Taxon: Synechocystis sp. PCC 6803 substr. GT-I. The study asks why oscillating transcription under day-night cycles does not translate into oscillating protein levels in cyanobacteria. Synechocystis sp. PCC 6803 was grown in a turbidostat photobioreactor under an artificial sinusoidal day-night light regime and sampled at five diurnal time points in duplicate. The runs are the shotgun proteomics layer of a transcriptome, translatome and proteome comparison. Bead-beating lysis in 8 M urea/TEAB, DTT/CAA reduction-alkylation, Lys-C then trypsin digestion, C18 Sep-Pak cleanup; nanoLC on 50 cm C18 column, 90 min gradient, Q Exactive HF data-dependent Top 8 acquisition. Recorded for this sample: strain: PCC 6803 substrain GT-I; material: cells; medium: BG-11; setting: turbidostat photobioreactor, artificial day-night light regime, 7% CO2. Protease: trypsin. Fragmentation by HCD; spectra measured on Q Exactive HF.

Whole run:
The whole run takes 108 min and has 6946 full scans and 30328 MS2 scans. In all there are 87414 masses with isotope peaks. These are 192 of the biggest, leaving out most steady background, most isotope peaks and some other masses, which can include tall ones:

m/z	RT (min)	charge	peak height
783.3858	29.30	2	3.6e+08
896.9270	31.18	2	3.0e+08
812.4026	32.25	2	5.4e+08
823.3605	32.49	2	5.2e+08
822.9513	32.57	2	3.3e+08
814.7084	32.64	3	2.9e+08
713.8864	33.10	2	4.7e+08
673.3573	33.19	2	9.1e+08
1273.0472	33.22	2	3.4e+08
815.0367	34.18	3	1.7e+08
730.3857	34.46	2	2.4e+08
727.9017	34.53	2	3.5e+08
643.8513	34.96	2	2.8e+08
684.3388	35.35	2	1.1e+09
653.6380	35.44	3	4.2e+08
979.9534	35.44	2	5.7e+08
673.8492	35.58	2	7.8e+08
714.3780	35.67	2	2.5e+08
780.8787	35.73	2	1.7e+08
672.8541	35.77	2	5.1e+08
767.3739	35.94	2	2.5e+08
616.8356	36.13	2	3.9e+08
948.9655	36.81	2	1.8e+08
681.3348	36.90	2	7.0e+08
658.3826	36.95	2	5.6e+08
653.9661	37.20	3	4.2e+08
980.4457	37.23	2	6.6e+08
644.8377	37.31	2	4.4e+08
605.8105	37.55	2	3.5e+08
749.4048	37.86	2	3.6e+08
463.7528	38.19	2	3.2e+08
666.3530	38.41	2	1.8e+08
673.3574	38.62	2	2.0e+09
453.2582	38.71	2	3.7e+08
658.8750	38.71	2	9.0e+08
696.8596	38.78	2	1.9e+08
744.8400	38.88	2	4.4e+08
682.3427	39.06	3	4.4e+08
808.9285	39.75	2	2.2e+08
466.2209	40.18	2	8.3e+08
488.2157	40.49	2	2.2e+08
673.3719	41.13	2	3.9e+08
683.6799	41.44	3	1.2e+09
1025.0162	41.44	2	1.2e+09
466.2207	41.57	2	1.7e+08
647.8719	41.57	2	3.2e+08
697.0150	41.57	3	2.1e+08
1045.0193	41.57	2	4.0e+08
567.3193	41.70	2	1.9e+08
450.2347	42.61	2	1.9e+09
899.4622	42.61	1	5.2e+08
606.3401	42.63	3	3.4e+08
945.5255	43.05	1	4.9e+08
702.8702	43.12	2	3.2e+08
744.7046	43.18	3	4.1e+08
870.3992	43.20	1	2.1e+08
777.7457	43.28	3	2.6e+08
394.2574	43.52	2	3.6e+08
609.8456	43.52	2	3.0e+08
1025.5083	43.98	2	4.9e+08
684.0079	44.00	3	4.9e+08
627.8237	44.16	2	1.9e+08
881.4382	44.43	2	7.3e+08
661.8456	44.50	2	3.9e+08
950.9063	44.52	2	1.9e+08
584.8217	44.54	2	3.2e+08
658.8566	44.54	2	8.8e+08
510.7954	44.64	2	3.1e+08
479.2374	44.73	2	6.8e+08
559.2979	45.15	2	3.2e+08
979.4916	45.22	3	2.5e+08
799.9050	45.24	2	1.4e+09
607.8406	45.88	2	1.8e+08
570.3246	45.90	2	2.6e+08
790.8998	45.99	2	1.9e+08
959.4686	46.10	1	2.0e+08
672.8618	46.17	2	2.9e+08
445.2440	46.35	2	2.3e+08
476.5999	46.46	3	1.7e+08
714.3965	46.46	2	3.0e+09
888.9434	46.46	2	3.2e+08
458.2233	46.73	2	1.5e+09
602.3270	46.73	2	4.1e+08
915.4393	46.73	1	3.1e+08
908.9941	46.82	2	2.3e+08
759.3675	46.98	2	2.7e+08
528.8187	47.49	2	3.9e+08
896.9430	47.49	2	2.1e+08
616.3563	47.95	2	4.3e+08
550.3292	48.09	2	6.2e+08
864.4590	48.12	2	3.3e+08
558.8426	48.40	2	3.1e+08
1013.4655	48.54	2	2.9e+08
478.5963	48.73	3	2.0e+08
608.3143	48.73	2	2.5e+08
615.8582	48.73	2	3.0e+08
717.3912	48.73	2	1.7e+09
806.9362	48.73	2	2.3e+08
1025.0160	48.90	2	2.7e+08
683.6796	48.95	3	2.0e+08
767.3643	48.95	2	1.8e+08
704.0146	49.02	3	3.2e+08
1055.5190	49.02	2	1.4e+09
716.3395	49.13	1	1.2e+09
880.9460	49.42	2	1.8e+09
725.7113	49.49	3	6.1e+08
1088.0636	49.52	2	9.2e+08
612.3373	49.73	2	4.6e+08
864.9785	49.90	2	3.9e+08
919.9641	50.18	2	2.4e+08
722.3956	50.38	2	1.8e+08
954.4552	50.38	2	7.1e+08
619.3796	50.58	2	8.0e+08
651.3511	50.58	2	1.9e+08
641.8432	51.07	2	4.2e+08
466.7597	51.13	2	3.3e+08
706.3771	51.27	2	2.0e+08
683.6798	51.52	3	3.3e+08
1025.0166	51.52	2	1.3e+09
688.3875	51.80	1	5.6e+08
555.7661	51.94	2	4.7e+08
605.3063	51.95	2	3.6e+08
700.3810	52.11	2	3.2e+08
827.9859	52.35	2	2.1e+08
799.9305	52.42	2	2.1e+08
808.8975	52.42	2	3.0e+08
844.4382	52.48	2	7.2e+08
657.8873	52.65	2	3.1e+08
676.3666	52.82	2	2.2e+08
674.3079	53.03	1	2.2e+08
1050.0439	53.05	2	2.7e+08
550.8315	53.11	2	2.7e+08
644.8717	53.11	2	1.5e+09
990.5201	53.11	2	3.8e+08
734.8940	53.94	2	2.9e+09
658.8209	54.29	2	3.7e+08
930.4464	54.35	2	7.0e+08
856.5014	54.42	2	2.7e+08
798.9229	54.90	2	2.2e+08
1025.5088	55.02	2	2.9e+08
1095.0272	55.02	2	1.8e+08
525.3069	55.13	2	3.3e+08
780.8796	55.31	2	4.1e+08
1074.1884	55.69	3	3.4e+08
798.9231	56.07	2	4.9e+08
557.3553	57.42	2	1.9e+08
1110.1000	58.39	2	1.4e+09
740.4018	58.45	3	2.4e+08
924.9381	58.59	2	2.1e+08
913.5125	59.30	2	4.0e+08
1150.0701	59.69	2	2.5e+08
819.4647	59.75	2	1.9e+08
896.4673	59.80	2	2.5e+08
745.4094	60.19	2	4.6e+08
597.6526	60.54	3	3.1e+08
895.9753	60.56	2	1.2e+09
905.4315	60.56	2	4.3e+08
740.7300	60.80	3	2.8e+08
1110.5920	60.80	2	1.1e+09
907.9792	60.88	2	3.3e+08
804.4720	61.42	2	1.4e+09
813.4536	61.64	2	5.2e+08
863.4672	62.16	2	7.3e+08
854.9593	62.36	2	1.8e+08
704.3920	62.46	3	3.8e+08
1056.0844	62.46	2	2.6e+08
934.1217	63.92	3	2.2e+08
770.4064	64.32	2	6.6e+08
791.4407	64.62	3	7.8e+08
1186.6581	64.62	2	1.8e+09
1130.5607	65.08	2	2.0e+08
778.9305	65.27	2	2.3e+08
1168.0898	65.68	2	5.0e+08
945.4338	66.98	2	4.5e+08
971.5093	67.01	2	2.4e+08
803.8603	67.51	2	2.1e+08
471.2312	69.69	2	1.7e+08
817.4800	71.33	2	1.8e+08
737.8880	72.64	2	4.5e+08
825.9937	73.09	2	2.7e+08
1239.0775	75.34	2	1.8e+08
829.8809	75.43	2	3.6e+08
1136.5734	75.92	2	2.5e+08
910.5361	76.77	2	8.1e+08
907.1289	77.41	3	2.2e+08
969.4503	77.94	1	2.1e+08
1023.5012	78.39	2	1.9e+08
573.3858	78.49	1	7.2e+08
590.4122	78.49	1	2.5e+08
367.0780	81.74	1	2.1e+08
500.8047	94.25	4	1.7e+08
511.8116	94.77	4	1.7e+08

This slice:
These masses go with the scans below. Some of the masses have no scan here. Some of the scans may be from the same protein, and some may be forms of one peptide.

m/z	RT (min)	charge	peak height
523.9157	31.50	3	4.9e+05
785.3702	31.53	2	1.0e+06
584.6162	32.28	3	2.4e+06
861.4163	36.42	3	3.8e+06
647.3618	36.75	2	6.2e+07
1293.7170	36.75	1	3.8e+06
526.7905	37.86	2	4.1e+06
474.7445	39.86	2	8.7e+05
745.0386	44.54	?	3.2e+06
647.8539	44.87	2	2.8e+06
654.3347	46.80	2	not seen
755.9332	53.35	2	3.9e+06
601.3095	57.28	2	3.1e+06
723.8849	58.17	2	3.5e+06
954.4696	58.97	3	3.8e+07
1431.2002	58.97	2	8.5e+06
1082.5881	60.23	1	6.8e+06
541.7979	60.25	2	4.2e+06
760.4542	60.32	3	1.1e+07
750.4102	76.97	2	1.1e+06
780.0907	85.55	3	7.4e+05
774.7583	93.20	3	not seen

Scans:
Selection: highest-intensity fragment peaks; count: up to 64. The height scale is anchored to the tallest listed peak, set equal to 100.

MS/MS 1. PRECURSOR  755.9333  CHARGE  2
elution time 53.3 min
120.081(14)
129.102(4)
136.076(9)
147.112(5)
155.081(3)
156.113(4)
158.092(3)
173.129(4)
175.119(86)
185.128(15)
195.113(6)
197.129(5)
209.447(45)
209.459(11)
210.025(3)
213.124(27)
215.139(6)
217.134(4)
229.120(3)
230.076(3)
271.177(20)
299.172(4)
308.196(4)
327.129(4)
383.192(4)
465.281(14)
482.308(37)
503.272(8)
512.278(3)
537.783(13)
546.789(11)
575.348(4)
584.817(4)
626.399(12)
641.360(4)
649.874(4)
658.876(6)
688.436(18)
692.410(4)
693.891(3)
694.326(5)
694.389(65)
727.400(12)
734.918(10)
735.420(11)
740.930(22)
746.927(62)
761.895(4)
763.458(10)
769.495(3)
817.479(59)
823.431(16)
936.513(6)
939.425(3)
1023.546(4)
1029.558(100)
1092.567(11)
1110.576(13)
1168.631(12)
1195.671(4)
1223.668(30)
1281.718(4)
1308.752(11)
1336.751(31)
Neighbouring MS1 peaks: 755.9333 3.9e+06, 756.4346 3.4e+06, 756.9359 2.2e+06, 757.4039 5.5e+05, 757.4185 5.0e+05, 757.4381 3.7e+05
Identified fragments: 175.12 is y1; 575.35 is y5; 688.44 is y6; 817.48 is y7; 1029.56 is y9; 649.87 is y11^2; 213.12 is b2; 482.31 is b4; 694.39 is b6; 823.43 is b7; 936.51 is b8; 1023.55 is b9; 512.28 is b9^2; 1110.58 is b10; 1223.67 is b11; 1336.75 is b12; 158.09 is y1-NH3; 271.18 is y2-NH3; 1168.63 is y10-NH3; 584.82 is y10-NH3^2; 1281.72 is y11-NH3; 641.36 is y11-NH3^2; 195.11 is b2-H2O; 308.20 is b3-H2O; 465.28 is b4-NH3; 503.27 is b9-H2O^2; 1092.57 is b10-H2O; 546.79 is b10-H2O^2; 185.13 is a2; 1195.67 is a11; 1308.75 is a12; 746.93 is prec-H2O^2
Rank 1: [+26.0157]-VSIRPDEISSIIR, probability 75%

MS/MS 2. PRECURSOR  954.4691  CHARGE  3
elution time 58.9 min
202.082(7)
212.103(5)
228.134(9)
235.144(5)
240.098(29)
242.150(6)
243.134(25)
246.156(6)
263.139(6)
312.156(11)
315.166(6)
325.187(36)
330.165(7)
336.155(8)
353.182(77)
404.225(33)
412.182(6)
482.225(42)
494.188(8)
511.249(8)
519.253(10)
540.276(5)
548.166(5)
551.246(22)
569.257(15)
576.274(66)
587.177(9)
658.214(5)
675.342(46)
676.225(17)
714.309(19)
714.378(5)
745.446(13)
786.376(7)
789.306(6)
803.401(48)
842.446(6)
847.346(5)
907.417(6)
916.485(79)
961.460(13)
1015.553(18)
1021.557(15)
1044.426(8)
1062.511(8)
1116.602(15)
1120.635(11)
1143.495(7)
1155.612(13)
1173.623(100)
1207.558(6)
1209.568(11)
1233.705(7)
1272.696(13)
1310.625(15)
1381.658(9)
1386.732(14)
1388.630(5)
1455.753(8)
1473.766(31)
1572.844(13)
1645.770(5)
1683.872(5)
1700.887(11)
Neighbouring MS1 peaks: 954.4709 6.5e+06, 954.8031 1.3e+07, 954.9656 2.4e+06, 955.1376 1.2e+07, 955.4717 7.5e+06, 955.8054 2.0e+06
Identified fragments: 246.16 is y2; 404.23 is y4; 519.25 is y5; 576.27 is y6; 675.34 is y7; 803.40 is y8; 916.49 is y9; 1015.55 is y10; 1116.60 is y11; 1173.62 is y12; 1272.70 is y13; 1386.73 is y14; 1473.77 is y15; 1572.84 is y16; 1700.89 is y17; 240.10 is b2; 353.18 is b3; 482.23 is b4; 569.26 is b5; 847.35 is b7; 1388.63 is b12; 786.38 is y8-NH3; 1155.61 is y12-H2O; 1455.75 is y15-H2O; 1683.87 is y17-NH3; 336.16 is b3-NH3; 551.25 is b5-H2O; 714.31 is b6-H2O; 1044.43 is b9-H2O; 1143.50 is b10-H2O; 212.10 is a2; 325.19 is a3; 202.08 is int. SN; 228.13 is int. VQ; 242.15 is int. QI; 243.13 is int. IE; 312.16 is int. IES-H2O; 315.17 is int. QSV; 330.17 is int. IES; 494.19 is int. SYDQ
Rank 1: [-17.0265]-QQIESYDQSVQVSNVGTVLQVGDGTAR, probability 99%
Probable co-eluting peptide: YVTYATFTGDASVLEDR (2+), giving 263.14 is b2; 961.46 is y9; 1062.51 is y10; 1209.57 is y11; 1310.63 is y12; 1381.66 is y13; 1645.77 is y15

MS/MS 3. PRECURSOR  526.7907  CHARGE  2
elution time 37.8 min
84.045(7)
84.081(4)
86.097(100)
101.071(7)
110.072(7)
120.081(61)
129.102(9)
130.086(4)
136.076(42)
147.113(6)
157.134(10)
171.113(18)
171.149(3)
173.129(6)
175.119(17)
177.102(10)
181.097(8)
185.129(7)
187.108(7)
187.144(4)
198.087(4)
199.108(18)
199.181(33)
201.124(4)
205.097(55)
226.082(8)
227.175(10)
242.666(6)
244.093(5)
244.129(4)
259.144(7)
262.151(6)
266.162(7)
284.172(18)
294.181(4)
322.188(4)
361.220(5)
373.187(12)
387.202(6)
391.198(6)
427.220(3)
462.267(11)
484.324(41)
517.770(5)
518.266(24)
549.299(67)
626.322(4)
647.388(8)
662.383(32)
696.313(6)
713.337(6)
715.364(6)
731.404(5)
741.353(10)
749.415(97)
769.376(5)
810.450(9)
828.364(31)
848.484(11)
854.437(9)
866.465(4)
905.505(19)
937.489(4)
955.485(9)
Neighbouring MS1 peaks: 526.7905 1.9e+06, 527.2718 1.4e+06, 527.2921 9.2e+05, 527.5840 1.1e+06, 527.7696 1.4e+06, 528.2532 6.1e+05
Identified fragments: 175.12 is y1; 262.15 is y2; 361.22 is y3; 462.27 is y4; 549.30 is y5; 662.38 is y6; 749.42 is y7; 848.48 is y8; 905.51 is y9; 205.10 is b2; 391.20 is b4; 731.40 is y7-H2O; 373.19 is b4-H2O; 177.10 is a2; 173.13 is int. SI-CO; 187.11 is int. VS; 201.12 is int. SI; 244.13 is int. GVS; 86.10 is imm(L/I); 120.08 is imm(F)
Rank 1: FGVSISTVSR, probability 99%

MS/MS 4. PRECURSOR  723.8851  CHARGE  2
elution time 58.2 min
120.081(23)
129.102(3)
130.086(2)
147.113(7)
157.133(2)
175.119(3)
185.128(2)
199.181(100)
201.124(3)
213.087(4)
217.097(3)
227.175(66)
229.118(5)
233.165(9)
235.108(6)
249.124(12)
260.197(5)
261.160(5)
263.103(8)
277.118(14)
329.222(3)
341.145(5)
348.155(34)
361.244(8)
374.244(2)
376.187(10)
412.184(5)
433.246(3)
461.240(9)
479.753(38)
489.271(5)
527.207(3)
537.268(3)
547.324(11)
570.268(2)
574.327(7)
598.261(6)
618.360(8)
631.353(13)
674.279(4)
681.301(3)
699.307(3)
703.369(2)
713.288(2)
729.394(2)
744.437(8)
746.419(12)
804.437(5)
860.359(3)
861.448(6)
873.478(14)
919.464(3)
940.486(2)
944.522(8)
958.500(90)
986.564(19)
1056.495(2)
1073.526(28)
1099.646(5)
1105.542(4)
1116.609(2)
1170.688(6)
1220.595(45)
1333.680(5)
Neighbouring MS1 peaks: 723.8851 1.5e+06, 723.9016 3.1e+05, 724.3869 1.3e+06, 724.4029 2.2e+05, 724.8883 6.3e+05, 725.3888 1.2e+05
Identified fragments: 147.11 is y1; 260.20 is y2; 361.24 is y3; 547.32 is y4; 618.36 is y5; 746.42 is y6; 861.45 is y7; 958.50 is y8; 479.75 is y8^2; 1073.53 is y9; 537.27 is y9^2; 1220.60 is y10; 1333.68 is y11; 227.18 is b2; 374.24 is b3; 489.27 is b4; 129.10 is y1-H2O; 130.09 is y1-NH3; 729.39 is y6-NH3; 940.49 is y8-H2O; 1056.50 is y9-NH3; 199.18 is a2; 213.09 is int. DP; 233.17 is int. LF-CO; 235.11 is int. FD-CO; 261.16 is int. LF; 263.10 is int. FD; 341.15 is int. PDQ; 376.19 is int. LFD; 412.18 is int. PDQA; 598.26 is int. PDQAW; 699.31 is int. PDQAWT; 120.08 is imm(F)
Rank 1: ILFDPDQAWTLK, probability 99%

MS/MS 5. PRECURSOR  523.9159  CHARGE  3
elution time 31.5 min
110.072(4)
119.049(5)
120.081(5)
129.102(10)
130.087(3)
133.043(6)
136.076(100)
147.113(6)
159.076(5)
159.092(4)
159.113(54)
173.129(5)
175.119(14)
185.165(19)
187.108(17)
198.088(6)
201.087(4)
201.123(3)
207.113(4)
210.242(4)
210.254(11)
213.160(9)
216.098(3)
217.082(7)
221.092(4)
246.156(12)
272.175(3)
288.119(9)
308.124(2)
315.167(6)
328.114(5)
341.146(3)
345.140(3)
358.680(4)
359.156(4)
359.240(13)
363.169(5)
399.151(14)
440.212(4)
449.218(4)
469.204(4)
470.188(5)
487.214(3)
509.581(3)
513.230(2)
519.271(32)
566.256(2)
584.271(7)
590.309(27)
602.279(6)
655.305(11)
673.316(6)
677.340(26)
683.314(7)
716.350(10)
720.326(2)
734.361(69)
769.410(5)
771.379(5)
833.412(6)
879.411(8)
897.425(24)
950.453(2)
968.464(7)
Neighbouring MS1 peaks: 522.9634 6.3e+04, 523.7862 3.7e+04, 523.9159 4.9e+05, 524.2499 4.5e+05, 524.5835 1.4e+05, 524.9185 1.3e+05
Identified fragments: 175.12 is y1; 246.16 is y2; 359.24 is y3; 519.27 is y4; 590.31 is y5; 677.34 is y6; 734.36 is y7; 897.43 is y8; 449.22 is y8^2; 968.46 is y9; 187.11 is b2; 315.17 is b3; 602.28 is b6; 673.32 is b7; 716.35 is y7-H2O; 358.68 is y7-H2O^2; 879.41 is y8-H2O; 440.21 is y8-H2O^2; 950.45 is y9-H2O; 683.31 is y13-H2O^2; 513.23 is b5-H2O; 584.27 is b6-H2O; 655.31 is b7-H2O; 159.11 is a2; 159.08 is int. SA; 198.09 is int. QS-H2O; 201.09 is int. EA; 216.10 is int. QS; 217.08 is int. SE; 221.09 is int. YG; 288.12 is int. SEA; 308.12 is int. YGS; 345.14 is int. QSE; 359.16 is int. SEAA; 363.17 is int. AAYG; 133.04 is imm(C(cam)); 136.08 is imm(Y)
Rank 1: SVQSEAAYGSAC[+57.0215]LAR, probability 99%

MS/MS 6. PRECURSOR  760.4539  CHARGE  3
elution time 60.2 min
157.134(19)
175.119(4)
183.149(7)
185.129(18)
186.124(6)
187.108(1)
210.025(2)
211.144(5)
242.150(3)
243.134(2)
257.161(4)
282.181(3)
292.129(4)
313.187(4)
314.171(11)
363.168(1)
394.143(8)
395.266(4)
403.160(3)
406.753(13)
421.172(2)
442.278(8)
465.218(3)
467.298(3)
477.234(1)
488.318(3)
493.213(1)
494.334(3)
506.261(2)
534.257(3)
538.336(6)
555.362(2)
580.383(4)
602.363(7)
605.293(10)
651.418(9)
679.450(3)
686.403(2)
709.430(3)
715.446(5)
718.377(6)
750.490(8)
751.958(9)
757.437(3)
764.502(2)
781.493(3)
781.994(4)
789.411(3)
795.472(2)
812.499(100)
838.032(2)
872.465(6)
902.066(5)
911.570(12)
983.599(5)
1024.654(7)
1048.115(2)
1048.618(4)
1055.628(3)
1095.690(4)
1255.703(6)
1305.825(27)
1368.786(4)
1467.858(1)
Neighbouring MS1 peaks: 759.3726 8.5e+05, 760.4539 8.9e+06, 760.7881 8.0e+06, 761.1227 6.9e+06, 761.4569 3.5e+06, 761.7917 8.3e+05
Identified fragments: 175.12 is y1; 488.32 is y4; 602.36 is y5; 715.45 is y6; 812.50 is y7; 406.75 is y7^2; 911.57 is y8; 1024.65 is y9; 1095.69 is y10; 1305.83 is y12; 781.49 is y15^2; 838.03 is y16^2; 902.07 is y18^2; 983.60 is y19^2; 1048.12 is y20^2; 185.13 is b2; 314.17 is b3; 477.23 is b4; 534.26 is b5; 605.29 is b6; 718.38 is b7; 789.41 is b8; 1255.70 is b13; 1368.79 is b14; 1467.86 is b15; 795.47 is y7-NH3; 157.13 is a2; 506.26 is a5; 183.15 is int. PL-CO; 186.12 is int. GK; 211.14 is int. PL; 242.15 is int. GAI; 243.13 is int. LE; 257.16 is int. AGK; 282.18 is int. PLA; 292.13 is int. YGA; 313.19 is int. GAIA; 395.27 is int. PLAL; 421.17 is int. EYGA; 494.33 is int. PLALV; 781.99 is y15^2 isotope; 1048.62 is y20^2 isotope
Rank 1: ALEYGAIAGKPLALVPLNLSLR, probability 99%

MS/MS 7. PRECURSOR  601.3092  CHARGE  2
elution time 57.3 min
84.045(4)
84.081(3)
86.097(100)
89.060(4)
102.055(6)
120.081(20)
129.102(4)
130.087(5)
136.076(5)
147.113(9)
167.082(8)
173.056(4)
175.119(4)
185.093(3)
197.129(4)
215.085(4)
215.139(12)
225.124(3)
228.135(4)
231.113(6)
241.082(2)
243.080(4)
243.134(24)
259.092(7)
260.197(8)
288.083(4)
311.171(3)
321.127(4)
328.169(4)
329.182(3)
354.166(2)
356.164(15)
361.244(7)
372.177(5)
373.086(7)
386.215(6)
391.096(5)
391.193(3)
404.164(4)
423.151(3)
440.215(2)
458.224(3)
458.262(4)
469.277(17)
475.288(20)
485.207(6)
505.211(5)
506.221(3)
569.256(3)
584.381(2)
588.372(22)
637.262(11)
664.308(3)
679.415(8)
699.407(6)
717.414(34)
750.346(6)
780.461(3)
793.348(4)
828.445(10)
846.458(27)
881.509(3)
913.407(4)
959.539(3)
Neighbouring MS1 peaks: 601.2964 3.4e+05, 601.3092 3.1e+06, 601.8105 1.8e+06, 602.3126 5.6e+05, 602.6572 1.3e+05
Identified fragments: 147.11 is y1; 260.20 is y2; 361.24 is y3; 475.29 is y4; 588.37 is y5; 717.41 is y6; 846.46 is y7; 959.54 is y8; 243.08 is b2; 356.16 is b3; 485.21 is b4; 129.10 is y1-H2O; 130.09 is y1-NH3; 458.26 is y4-NH3; 699.41 is y6-H2O; 828.45 is y7-H2O; 84.05 is a1; 215.09 is a2; 328.17 is a3; 197.13 is int. TL-H2O; 215.14 is int. TL; 225.12 is int. LE-H2O; 228.14 is int. IN; 241.08 is int. EE-H2O; 243.13 is int. LE; 259.09 is int. EE; 311.17 is int. INT-H2O; 329.18 is int. INT; 354.17 is int. LEE-H2O; 372.18 is int. LEE; 458.22 is int. EINT; 84.08 is imm(K-NH3); 86.10 is imm(L/I); 102.06 is imm(E)
Rank 1: [-17.0265]-QMLEEINTLK, probability 99%

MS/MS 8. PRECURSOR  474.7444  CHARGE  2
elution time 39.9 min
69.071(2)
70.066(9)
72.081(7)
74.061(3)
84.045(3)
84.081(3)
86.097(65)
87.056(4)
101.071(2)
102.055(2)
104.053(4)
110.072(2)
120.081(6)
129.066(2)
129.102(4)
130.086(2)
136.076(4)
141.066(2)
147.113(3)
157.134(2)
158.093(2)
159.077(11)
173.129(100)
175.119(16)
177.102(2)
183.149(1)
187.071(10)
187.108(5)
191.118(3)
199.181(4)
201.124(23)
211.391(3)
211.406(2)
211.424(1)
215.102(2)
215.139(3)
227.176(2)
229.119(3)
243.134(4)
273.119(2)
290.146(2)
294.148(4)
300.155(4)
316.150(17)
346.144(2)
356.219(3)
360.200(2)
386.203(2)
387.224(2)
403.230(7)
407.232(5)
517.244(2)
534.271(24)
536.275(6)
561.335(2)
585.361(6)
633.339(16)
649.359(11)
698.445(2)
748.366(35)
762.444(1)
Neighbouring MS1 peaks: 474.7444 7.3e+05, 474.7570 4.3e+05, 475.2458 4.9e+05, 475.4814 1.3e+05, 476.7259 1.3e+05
Identified fragments: 175.12 is y1; 290.15 is y2; 403.23 is y3; 534.27 is y4; 633.34 is y5; 748.37 is y6; 201.12 is b2; 316.15 is b3; 158.09 is y1-NH3; 273.12 is y2-NH3; 386.20 is y3-NH3; 517.24 is y4-NH3; 173.13 is a2; 187.11 is int. DV-CO; 215.10 is int. DV; 229.12 is int. LD; 346.14 is int. DVM; 72.08 is imm(V); 86.10 is imm(L/I); 104.05 is imm(M)
Rank 1: SLDVMLDR, probability 99%

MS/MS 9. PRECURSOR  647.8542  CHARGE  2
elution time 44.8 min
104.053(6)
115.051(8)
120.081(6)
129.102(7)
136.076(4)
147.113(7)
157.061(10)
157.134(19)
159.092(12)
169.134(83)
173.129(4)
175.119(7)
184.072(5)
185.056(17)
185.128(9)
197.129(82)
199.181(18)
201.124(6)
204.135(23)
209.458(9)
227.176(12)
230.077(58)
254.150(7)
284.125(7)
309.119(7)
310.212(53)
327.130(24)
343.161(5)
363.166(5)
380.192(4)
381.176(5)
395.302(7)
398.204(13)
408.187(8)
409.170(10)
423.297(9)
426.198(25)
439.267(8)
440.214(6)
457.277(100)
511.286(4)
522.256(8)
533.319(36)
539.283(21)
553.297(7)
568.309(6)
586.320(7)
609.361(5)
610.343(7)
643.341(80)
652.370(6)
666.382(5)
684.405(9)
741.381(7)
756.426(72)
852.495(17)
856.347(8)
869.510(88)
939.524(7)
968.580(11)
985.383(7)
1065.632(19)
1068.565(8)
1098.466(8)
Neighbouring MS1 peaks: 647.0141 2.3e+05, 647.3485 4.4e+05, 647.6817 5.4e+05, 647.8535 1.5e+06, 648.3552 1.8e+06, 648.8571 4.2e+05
Identified fragments: 147.11 is y1; 204.14 is y2; 457.28 is y5; 586.32 is y6; 643.34 is y7; 756.43 is y8; 869.51 is y9; 968.58 is y10; 1065.63 is y11; 533.32 is y11^2; 230.08 is b2; 327.13 is b3; 426.20 is b4; 539.28 is b5; 652.37 is b6; 129.10 is y1-H2O; 568.31 is y6-H2O; 309.12 is b3-H2O; 408.19 is b4-H2O; 409.17 is b4-NH3; 522.26 is b5-NH3; 398.20 is a4; 511.29 is a5; 169.13 is int. PV-CO; 197.13 is int. PV; 199.18 is int. LI-CO; 227.18 is int. LI; 254.15 is int. PGV; 284.13 is int. GEP; 310.21 is int. PVL; 423.30 is int. PVLI; 609.36 is int. PVLIGE
Rank 1: NN[+0.9840]PVLIGEPGVGK, probability 85% / N[+0.9840]NPVLIGEPGVGK, probability 15%
The peaks do not settle the modification site.

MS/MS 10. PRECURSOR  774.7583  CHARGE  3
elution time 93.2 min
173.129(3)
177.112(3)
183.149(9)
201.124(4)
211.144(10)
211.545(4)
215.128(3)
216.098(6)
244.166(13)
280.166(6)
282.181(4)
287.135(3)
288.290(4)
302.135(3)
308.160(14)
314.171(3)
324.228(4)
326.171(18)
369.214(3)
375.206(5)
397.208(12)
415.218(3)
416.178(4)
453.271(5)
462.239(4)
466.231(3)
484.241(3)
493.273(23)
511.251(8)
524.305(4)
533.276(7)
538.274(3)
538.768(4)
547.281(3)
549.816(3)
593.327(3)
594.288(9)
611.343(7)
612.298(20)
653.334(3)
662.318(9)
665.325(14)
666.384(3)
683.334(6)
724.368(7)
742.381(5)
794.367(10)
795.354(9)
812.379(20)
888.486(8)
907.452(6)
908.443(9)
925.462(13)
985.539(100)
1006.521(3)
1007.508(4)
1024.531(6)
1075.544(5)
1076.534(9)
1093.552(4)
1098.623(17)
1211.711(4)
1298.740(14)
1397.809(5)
Identified fragments: 244.17 is y2; 375.21 is y3; 462.24 is y4; 533.28 is y5; 662.32 is y6; 888.49 is y8; 985.54 is y9; 493.27 is y9^2; 1098.62 is y10; 549.82 is y10^2; 1211.71 is y11; 1298.74 is y12; 1397.81 is y13; 326.17 is b3; 397.21 is b4; 511.25 is b5; 612.30 is b6; 683.33 is b7; 812.38 is b8; 925.46 is b9; 1024.53 is b10; 308.16 is b3-H2O; 594.29 is b6-H2O; 665.33 is b7-H2O; 794.37 is b8-H2O; 795.35 is b8-NH3; 907.45 is b9-H2O; 908.44 is b9-NH3; 1006.52 is b10-H2O; 1007.51 is b10-NH3; 1093.55 is b11-H2O; 369.21 is a4; 173.13 is int. SI-CO; 183.15 is int. LP-CO; 201.12 is int. SI; 211.14 is int. LP; 216.10 is int. NT; 287.14 is int. ANT; 302.14 is int. TAE; 314.17 is int. AEL; 324.23 is int. ILP; 415.22 is int. TAEL; 416.18 is int. NTAE; 453.27 is int. PLIE; 524.31 is int. PLIEA; 611.34 is int. PLIEAS
Rank 1: [-17.0265]-QTLANTAELVSILPLIEASMPK, probability 99%

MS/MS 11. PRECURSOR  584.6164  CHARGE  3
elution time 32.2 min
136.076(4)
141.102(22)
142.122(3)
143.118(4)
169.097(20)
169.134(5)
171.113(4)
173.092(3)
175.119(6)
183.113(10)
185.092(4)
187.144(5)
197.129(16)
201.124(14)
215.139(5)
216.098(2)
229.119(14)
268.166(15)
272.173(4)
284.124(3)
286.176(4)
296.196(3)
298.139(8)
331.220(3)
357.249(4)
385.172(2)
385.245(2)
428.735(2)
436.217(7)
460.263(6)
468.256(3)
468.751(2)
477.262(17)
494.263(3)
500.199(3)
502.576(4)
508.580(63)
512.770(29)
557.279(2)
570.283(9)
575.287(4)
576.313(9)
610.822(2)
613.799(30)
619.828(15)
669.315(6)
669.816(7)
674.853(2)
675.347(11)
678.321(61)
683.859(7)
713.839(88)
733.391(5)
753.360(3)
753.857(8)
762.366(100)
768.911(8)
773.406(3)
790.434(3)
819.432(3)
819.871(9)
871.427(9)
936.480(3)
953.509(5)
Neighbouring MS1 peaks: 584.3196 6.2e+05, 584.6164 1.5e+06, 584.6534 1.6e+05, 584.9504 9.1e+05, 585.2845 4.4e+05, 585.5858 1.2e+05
Identified fragments: 175.12 is y1; 272.17 is y2; 790.43 is y6; 512.77 is y8^2; 570.28 is y9^2; 613.80 is y10^2; 678.32 is y11^2; 713.84 is y12^2; 762.37 is y13^2; 508.58 is y13^3; 229.12 is b2; 773.41 is y6-NH3; 669.32 is y11-H2O^2; 753.36 is y13-H2O^2; 753.86 is y13-NH3^2; 201.12 is a2; 141.10 is int. PA-CO; 169.10 is int. PA; 216.10 is int. QS; 284.12 is int. DPA; 298.14 is int. PAE; 385.17 is int. PAES; 500.20 is int. PAESD; 136.08 is imm(Y); 669.82 is y11-H2O^2 isotope
Rank 1: IDPAESDAYFQSRPR, probability 99%

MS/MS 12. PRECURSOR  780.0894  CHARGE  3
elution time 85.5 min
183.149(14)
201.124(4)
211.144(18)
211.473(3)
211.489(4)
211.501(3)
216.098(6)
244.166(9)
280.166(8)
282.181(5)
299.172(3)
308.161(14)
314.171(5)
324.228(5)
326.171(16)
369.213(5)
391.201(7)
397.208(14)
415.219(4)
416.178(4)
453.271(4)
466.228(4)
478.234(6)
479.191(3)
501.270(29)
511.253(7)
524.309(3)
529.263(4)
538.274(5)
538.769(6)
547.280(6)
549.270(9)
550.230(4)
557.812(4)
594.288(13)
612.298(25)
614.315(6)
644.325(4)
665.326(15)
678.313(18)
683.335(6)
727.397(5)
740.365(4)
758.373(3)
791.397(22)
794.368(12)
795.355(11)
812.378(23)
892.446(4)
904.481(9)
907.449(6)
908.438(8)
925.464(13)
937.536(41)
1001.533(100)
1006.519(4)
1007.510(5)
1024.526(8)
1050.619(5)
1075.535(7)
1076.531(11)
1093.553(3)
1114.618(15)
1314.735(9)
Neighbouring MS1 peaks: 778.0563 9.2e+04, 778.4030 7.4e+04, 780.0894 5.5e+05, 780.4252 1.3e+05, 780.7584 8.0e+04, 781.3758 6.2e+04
Against scan 10, this peptide measures about 15.99 Da heavier. The peaks in common include that scan's b4, b5, b6, b7, b8, b9, b10 and y2. Moved by the same mass: that scan's y3 to 391.20, y4 to 478.23, y5 to 549.27, y6 to 678.31, y8 to 904.48.
Identified fragments: 244.17 is y2; 391.20 is y3; 478.23 is y4; 549.27 is y5; 678.31 is y6; 791.40 is y7; 904.48 is y8; 1001.53 is y9; 501.27 is y9^2; 1114.62 is y10; 557.81 is y10^2; 1314.74 is y12; 326.17 is b3; 397.21 is b4; 511.25 is b5; 612.30 is b6; 683.34 is b7; 812.38 is b8; 925.46 is b9; 1024.53 is b10; 614.32 is y6-CH4SO; 727.40 is y7-CH4SO; 937.54 is y9-CH4SO; 1050.62 is y10-CH4SO; 308.16 is b3-H2O; 594.29 is b6-H2O; 665.33 is b7-H2O; 794.37 is b8-H2O; 795.36 is b8-NH3; 907.45 is b9-H2O; 908.44 is b9-NH3; 1006.52 is b10-H2O; 1007.51 is b10-NH3; 1093.55 is b11-H2O; 369.21 is a4; 183.15 is int. LP-CO; 201.12 is int. SI; 211.14 is int. LP; 216.10 is int. NT; 299.17 is int. LAN; 314.17 is int. AEL; 324.23 is int. ILP; 415.22 is int. TAEL; 416.18 is int. NTAE; 453.27 is int. PLIE; 524.31 is int. PLIEA
Rank 1: [-17.0265]-QTLANTAELVSILPLIEASM[+15.9949]PK, probability 99%

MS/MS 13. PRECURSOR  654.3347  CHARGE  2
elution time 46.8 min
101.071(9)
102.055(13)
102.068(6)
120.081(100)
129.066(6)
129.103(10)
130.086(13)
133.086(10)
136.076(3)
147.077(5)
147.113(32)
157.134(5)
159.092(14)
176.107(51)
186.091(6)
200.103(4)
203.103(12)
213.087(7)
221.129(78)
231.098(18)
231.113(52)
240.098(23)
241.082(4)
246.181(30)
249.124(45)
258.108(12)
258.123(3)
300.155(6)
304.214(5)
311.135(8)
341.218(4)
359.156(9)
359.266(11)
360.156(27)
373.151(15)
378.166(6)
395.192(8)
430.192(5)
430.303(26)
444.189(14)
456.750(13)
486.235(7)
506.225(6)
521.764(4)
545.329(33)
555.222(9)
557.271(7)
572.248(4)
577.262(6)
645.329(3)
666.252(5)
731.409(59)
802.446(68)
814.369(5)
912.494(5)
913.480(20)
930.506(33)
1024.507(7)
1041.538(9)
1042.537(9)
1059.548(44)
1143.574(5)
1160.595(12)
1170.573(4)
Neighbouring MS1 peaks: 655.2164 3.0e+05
Identified fragments: 147.11 is y1; 246.18 is y2; 359.27 is y3; 430.30 is y4; 545.33 is y5; 731.41 is y6; 802.45 is y7; 930.51 is y8; 1059.55 is y9; 1160.60 is y10; 249.12 is b2; 378.17 is b3; 506.23 is b4; 577.26 is b5; 129.10 is y1-H2O; 130.09 is y1-NH3; 912.49 is y8-H2O; 913.48 is y8-NH3; 456.75 is y8-H2O^2; 1041.54 is y9-H2O; 521.76 is y9-NH3^2; 1143.57 is y10-NH3; 231.11 is b2-H2O; 360.16 is b3-H2O; 221.13 is a2; 645.33 is prec-H2O^2; 200.10 is int. QA; 203.10 is int. TE-CO; 213.09 is int. TE-H2O; 231.10 is int. TE; 240.10 is int. EQ-H2O; 258.11 is int. EQ; 258.12 is int. AW; 300.16 is int. DAI; 359.16 is int. TEQ; 373.15 is int. AWD; 430.19 is int. TEQA; 444.19 is int. AWDA; 486.24 is int. WDAI; 101.07 is imm(Q); 102.06 is imm(E); 120.08 is imm(F); 159.09 is imm(W); 1042.54 is y9-H2O isotope
Rank 1: FTEQAWDAIVK, probability 99%

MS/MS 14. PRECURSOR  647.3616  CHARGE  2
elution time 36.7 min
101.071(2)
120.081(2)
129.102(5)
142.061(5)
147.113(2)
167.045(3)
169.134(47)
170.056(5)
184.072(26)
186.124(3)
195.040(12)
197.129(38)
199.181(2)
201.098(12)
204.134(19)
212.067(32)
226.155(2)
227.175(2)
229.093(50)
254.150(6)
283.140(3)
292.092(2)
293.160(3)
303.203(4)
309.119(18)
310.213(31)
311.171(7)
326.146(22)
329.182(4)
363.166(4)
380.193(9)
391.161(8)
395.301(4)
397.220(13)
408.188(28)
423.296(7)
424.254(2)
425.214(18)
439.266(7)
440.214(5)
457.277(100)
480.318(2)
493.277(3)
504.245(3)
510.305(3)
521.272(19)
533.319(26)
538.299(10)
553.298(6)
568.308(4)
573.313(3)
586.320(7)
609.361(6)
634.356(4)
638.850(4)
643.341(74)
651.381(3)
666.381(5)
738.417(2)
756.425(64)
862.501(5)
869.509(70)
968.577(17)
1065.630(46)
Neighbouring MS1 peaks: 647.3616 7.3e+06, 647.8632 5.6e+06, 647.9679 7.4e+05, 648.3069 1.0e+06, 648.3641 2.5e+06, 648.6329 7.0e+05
Compared with scan 9, this peptide measures about 0.99 Da lighter. Recurring here: scan 9's y5, y6, y7, y8, y9, y10, y11 and y11^2. Shifted by that mass: scan 9's b2 to 229.09, b3 to 326.15, b4 to 425.21, b5 to 538.30, b6 to 651.38.
Identified fragments: 147.11 is y1; 204.13 is y2; 303.20 is y3; 457.28 is y5; 586.32 is y6; 643.34 is y7; 756.43 is y8; 869.51 is y9; 968.58 is y10; 1065.63 is y11; 533.32 is y11^2; 229.09 is b2; 326.15 is b3; 425.21 is b4; 538.30 is b5; 651.38 is b6; 129.10 is y1-H2O; 186.12 is y2-H2O; 568.31 is y6-H2O; 738.42 is y8-H2O; 212.07 is b2-NH3; 309.12 is b3-NH3; 408.19 is b4-NH3; 521.27 is b5-NH3; 634.36 is b6-NH3; 201.10 is a2; 397.22 is a4; 510.31 is a5; 638.85 is prec-NH3^2; 169.13 is int. PV-CO; 197.13 is int. PV; 199.18 is int. LI-CO; 227.18 is int. LI; 254.15 is int. PGV; 310.21 is int. PVL; 311.17 is int. NPV; 423.30 is int. PVLI; 424.25 is int. NPVL; 480.32 is int. PVLIG; 609.36 is int. PVLIGE
Rank 1: NNPVLIGEPGVGK, probability 99%

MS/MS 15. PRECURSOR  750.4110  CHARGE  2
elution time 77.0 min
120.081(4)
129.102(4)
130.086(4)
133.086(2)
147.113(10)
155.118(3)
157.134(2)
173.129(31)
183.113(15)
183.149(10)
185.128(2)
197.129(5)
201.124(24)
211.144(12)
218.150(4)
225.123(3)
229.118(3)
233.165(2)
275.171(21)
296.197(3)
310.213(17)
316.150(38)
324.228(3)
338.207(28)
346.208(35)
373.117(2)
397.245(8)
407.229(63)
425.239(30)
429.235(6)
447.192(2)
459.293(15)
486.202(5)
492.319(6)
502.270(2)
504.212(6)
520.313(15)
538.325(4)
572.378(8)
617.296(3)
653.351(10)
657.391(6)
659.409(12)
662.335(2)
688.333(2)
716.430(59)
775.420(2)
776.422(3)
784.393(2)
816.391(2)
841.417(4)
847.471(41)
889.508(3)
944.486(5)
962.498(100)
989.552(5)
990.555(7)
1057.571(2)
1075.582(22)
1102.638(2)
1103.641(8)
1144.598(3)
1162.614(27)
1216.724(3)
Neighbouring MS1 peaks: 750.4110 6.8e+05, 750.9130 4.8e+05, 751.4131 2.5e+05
Identified fragments: 147.11 is y1; 218.15 is y2; 275.17 is y3; 346.21 is y4; 459.29 is y5; 572.38 is y6; 659.41 is y7; 716.43 is y8; 847.47 is y9; 962.50 is y10; 1075.58 is y11; 1162.61 is y12; 225.12 is b2; 338.21 is b3; 425.24 is b4; 538.33 is b5; 653.35 is b6; 784.39 is b7; 841.42 is b8; 129.10 is y1-H2O; 130.09 is y1-NH3; 201.12 is y2-NH3; 944.49 is y10-H2O; 1057.57 is y11-H2O; 1144.60 is y12-H2O; 407.23 is b4-H2O; 520.31 is b5-H2O; 197.13 is a2; 310.21 is a3; 397.25 is a4; 157.13 is int. IA-CO; 185.13 is int. IA; 229.12 is int. LD; 316.15 is int. SLD; 429.24 is int. ISLD; 447.19 is int. SLDM
Rank 1: [-17.0265]-QLISLDMGSLIAGAK, probability 99%

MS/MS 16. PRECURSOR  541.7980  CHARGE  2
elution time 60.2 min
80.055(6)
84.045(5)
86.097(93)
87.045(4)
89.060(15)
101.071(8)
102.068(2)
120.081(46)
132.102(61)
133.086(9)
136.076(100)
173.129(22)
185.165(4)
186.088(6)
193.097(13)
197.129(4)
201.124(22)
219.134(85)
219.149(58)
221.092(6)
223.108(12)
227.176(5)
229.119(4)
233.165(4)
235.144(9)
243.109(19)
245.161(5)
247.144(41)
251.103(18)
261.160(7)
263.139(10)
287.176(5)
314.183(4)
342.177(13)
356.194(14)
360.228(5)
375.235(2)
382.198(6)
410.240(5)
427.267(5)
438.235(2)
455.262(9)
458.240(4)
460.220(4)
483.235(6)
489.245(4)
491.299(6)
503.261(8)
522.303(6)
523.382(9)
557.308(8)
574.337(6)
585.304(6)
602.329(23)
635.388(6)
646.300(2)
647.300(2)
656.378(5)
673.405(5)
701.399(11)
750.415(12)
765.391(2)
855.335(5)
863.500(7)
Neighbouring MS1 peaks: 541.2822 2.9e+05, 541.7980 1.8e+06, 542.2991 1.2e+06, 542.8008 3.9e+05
Identified fragments: 132.10 is y1; 219.13 is y2; 382.20 is y3; 247.14 is b2; 360.23 is b3; 602.33 is b6; 701.40 is b7; 201.12 is y2-H2O; 585.30 is b6-NH3; 219.15 is a2; 574.34 is a6; 673.41 is a7; 186.09 is int. GQ; 223.11 is int. YS-CO; 233.17 is int. FL-CO; 235.14 is int. VY-CO; 243.11 is int. GGQ; 251.10 is int. YS; 261.16 is int. FL; 263.14 is int. VY; 342.18 is int. GGQV; 356.19 is int. LGGQ; 84.05 is imm(Q-NH3); 86.10 is imm(L/I); 101.07 is imm(Q); 120.08 is imm(F); 136.08 is imm(Y)
Rank 1: VFLGGQVYSL, probability 99%
Probable co-eluting peptide: GYLDLFLSR (2+), giving 221.09 is b2; 375.24 is y3; 522.30 is y4; 635.39 is y5; 750.42 is y6; 863.50 is y7

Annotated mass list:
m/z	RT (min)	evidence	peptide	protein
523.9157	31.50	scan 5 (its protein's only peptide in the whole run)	SVQSEAAYGSAC[+57.0215]LAR	D-ribulose kinase (P74524) (rests on one peptide)
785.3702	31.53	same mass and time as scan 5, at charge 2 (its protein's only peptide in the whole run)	SVQSEAAYGSAC[+57.0215]LAR	D-ribulose kinase (P74524) (rests on one peptide)
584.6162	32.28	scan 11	IDPAESDAYFQSRPR	pdxH
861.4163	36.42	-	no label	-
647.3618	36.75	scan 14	NNPVLIGEPGVGK	clpB1 (or a close relative)
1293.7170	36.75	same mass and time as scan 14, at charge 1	NNPVLIGEPGVGK	clpB1 (or a close relative)
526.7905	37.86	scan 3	FGVSISTVSR	Slr1557 protein (P74588)
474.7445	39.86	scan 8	SLDVMLDR	clpB1
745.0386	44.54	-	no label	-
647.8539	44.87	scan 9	NN[+0.9840]PVLIGEPGVGK (site uncertain)	clpB1 (or a close relative)
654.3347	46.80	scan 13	FTEQAWDAIVK	clpB1
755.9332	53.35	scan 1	[+26.0157]-VSIRPDEISSIIR (uncertain)	atpA, if the peptide is right
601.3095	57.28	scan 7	[-17.0265]-QMLEEINTLK	clpB1
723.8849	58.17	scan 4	ILFDPDQAWTLK	pyrC'
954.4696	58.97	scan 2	[-17.0265]-QQIESYDQSVQVSNVGTVLQVGDGTAR	atpA
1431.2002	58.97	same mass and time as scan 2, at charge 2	[-17.0265]-QQIESYDQSVQVSNVGTVLQVGDGTAR	atpA
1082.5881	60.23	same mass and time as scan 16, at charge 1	VFLGGQVYSL	Slr1557 protein (P74588)
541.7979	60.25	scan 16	VFLGGQVYSL	Slr1557 protein (P74588)
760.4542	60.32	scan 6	ALEYGAIAGKPLALVPLNLSLR	pyrC'
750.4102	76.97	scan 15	[-17.0265]-QLISLDMGSLIAGAK	clpB1
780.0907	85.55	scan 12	[-17.0265]-QTLANTAELVSILPLIEASM[+15.9949]PK	Slr1557 protein (P74588)
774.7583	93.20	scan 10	[-17.0265]-QTLANTAELVSILPLIEASMPK	Slr1557 protein (P74588)

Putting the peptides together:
- Scans 3, 10, 12 and 16: 3 peptides of Slr1557 protein (slr1557, P74588). These scans cover residues 36-45, 260-281 and 360-369 of its 369 residues.
- Scans 4 and 6: 2 peptides of Probable dihydroorotase-like protein (pyrC', P72934). These scans cover residues 188-209 and 403-414 of its 441 residues.
- Scans 7, 8, 9, 13, 14 and 15: 5 peptides of Chaperone protein ClpB 1 (clpB1, P74459). These scans cover residues 9-19, 88-95, 202-214, 238-252 and 478-487 of its 898 residues. 1 of the peptides could also come from a close relative.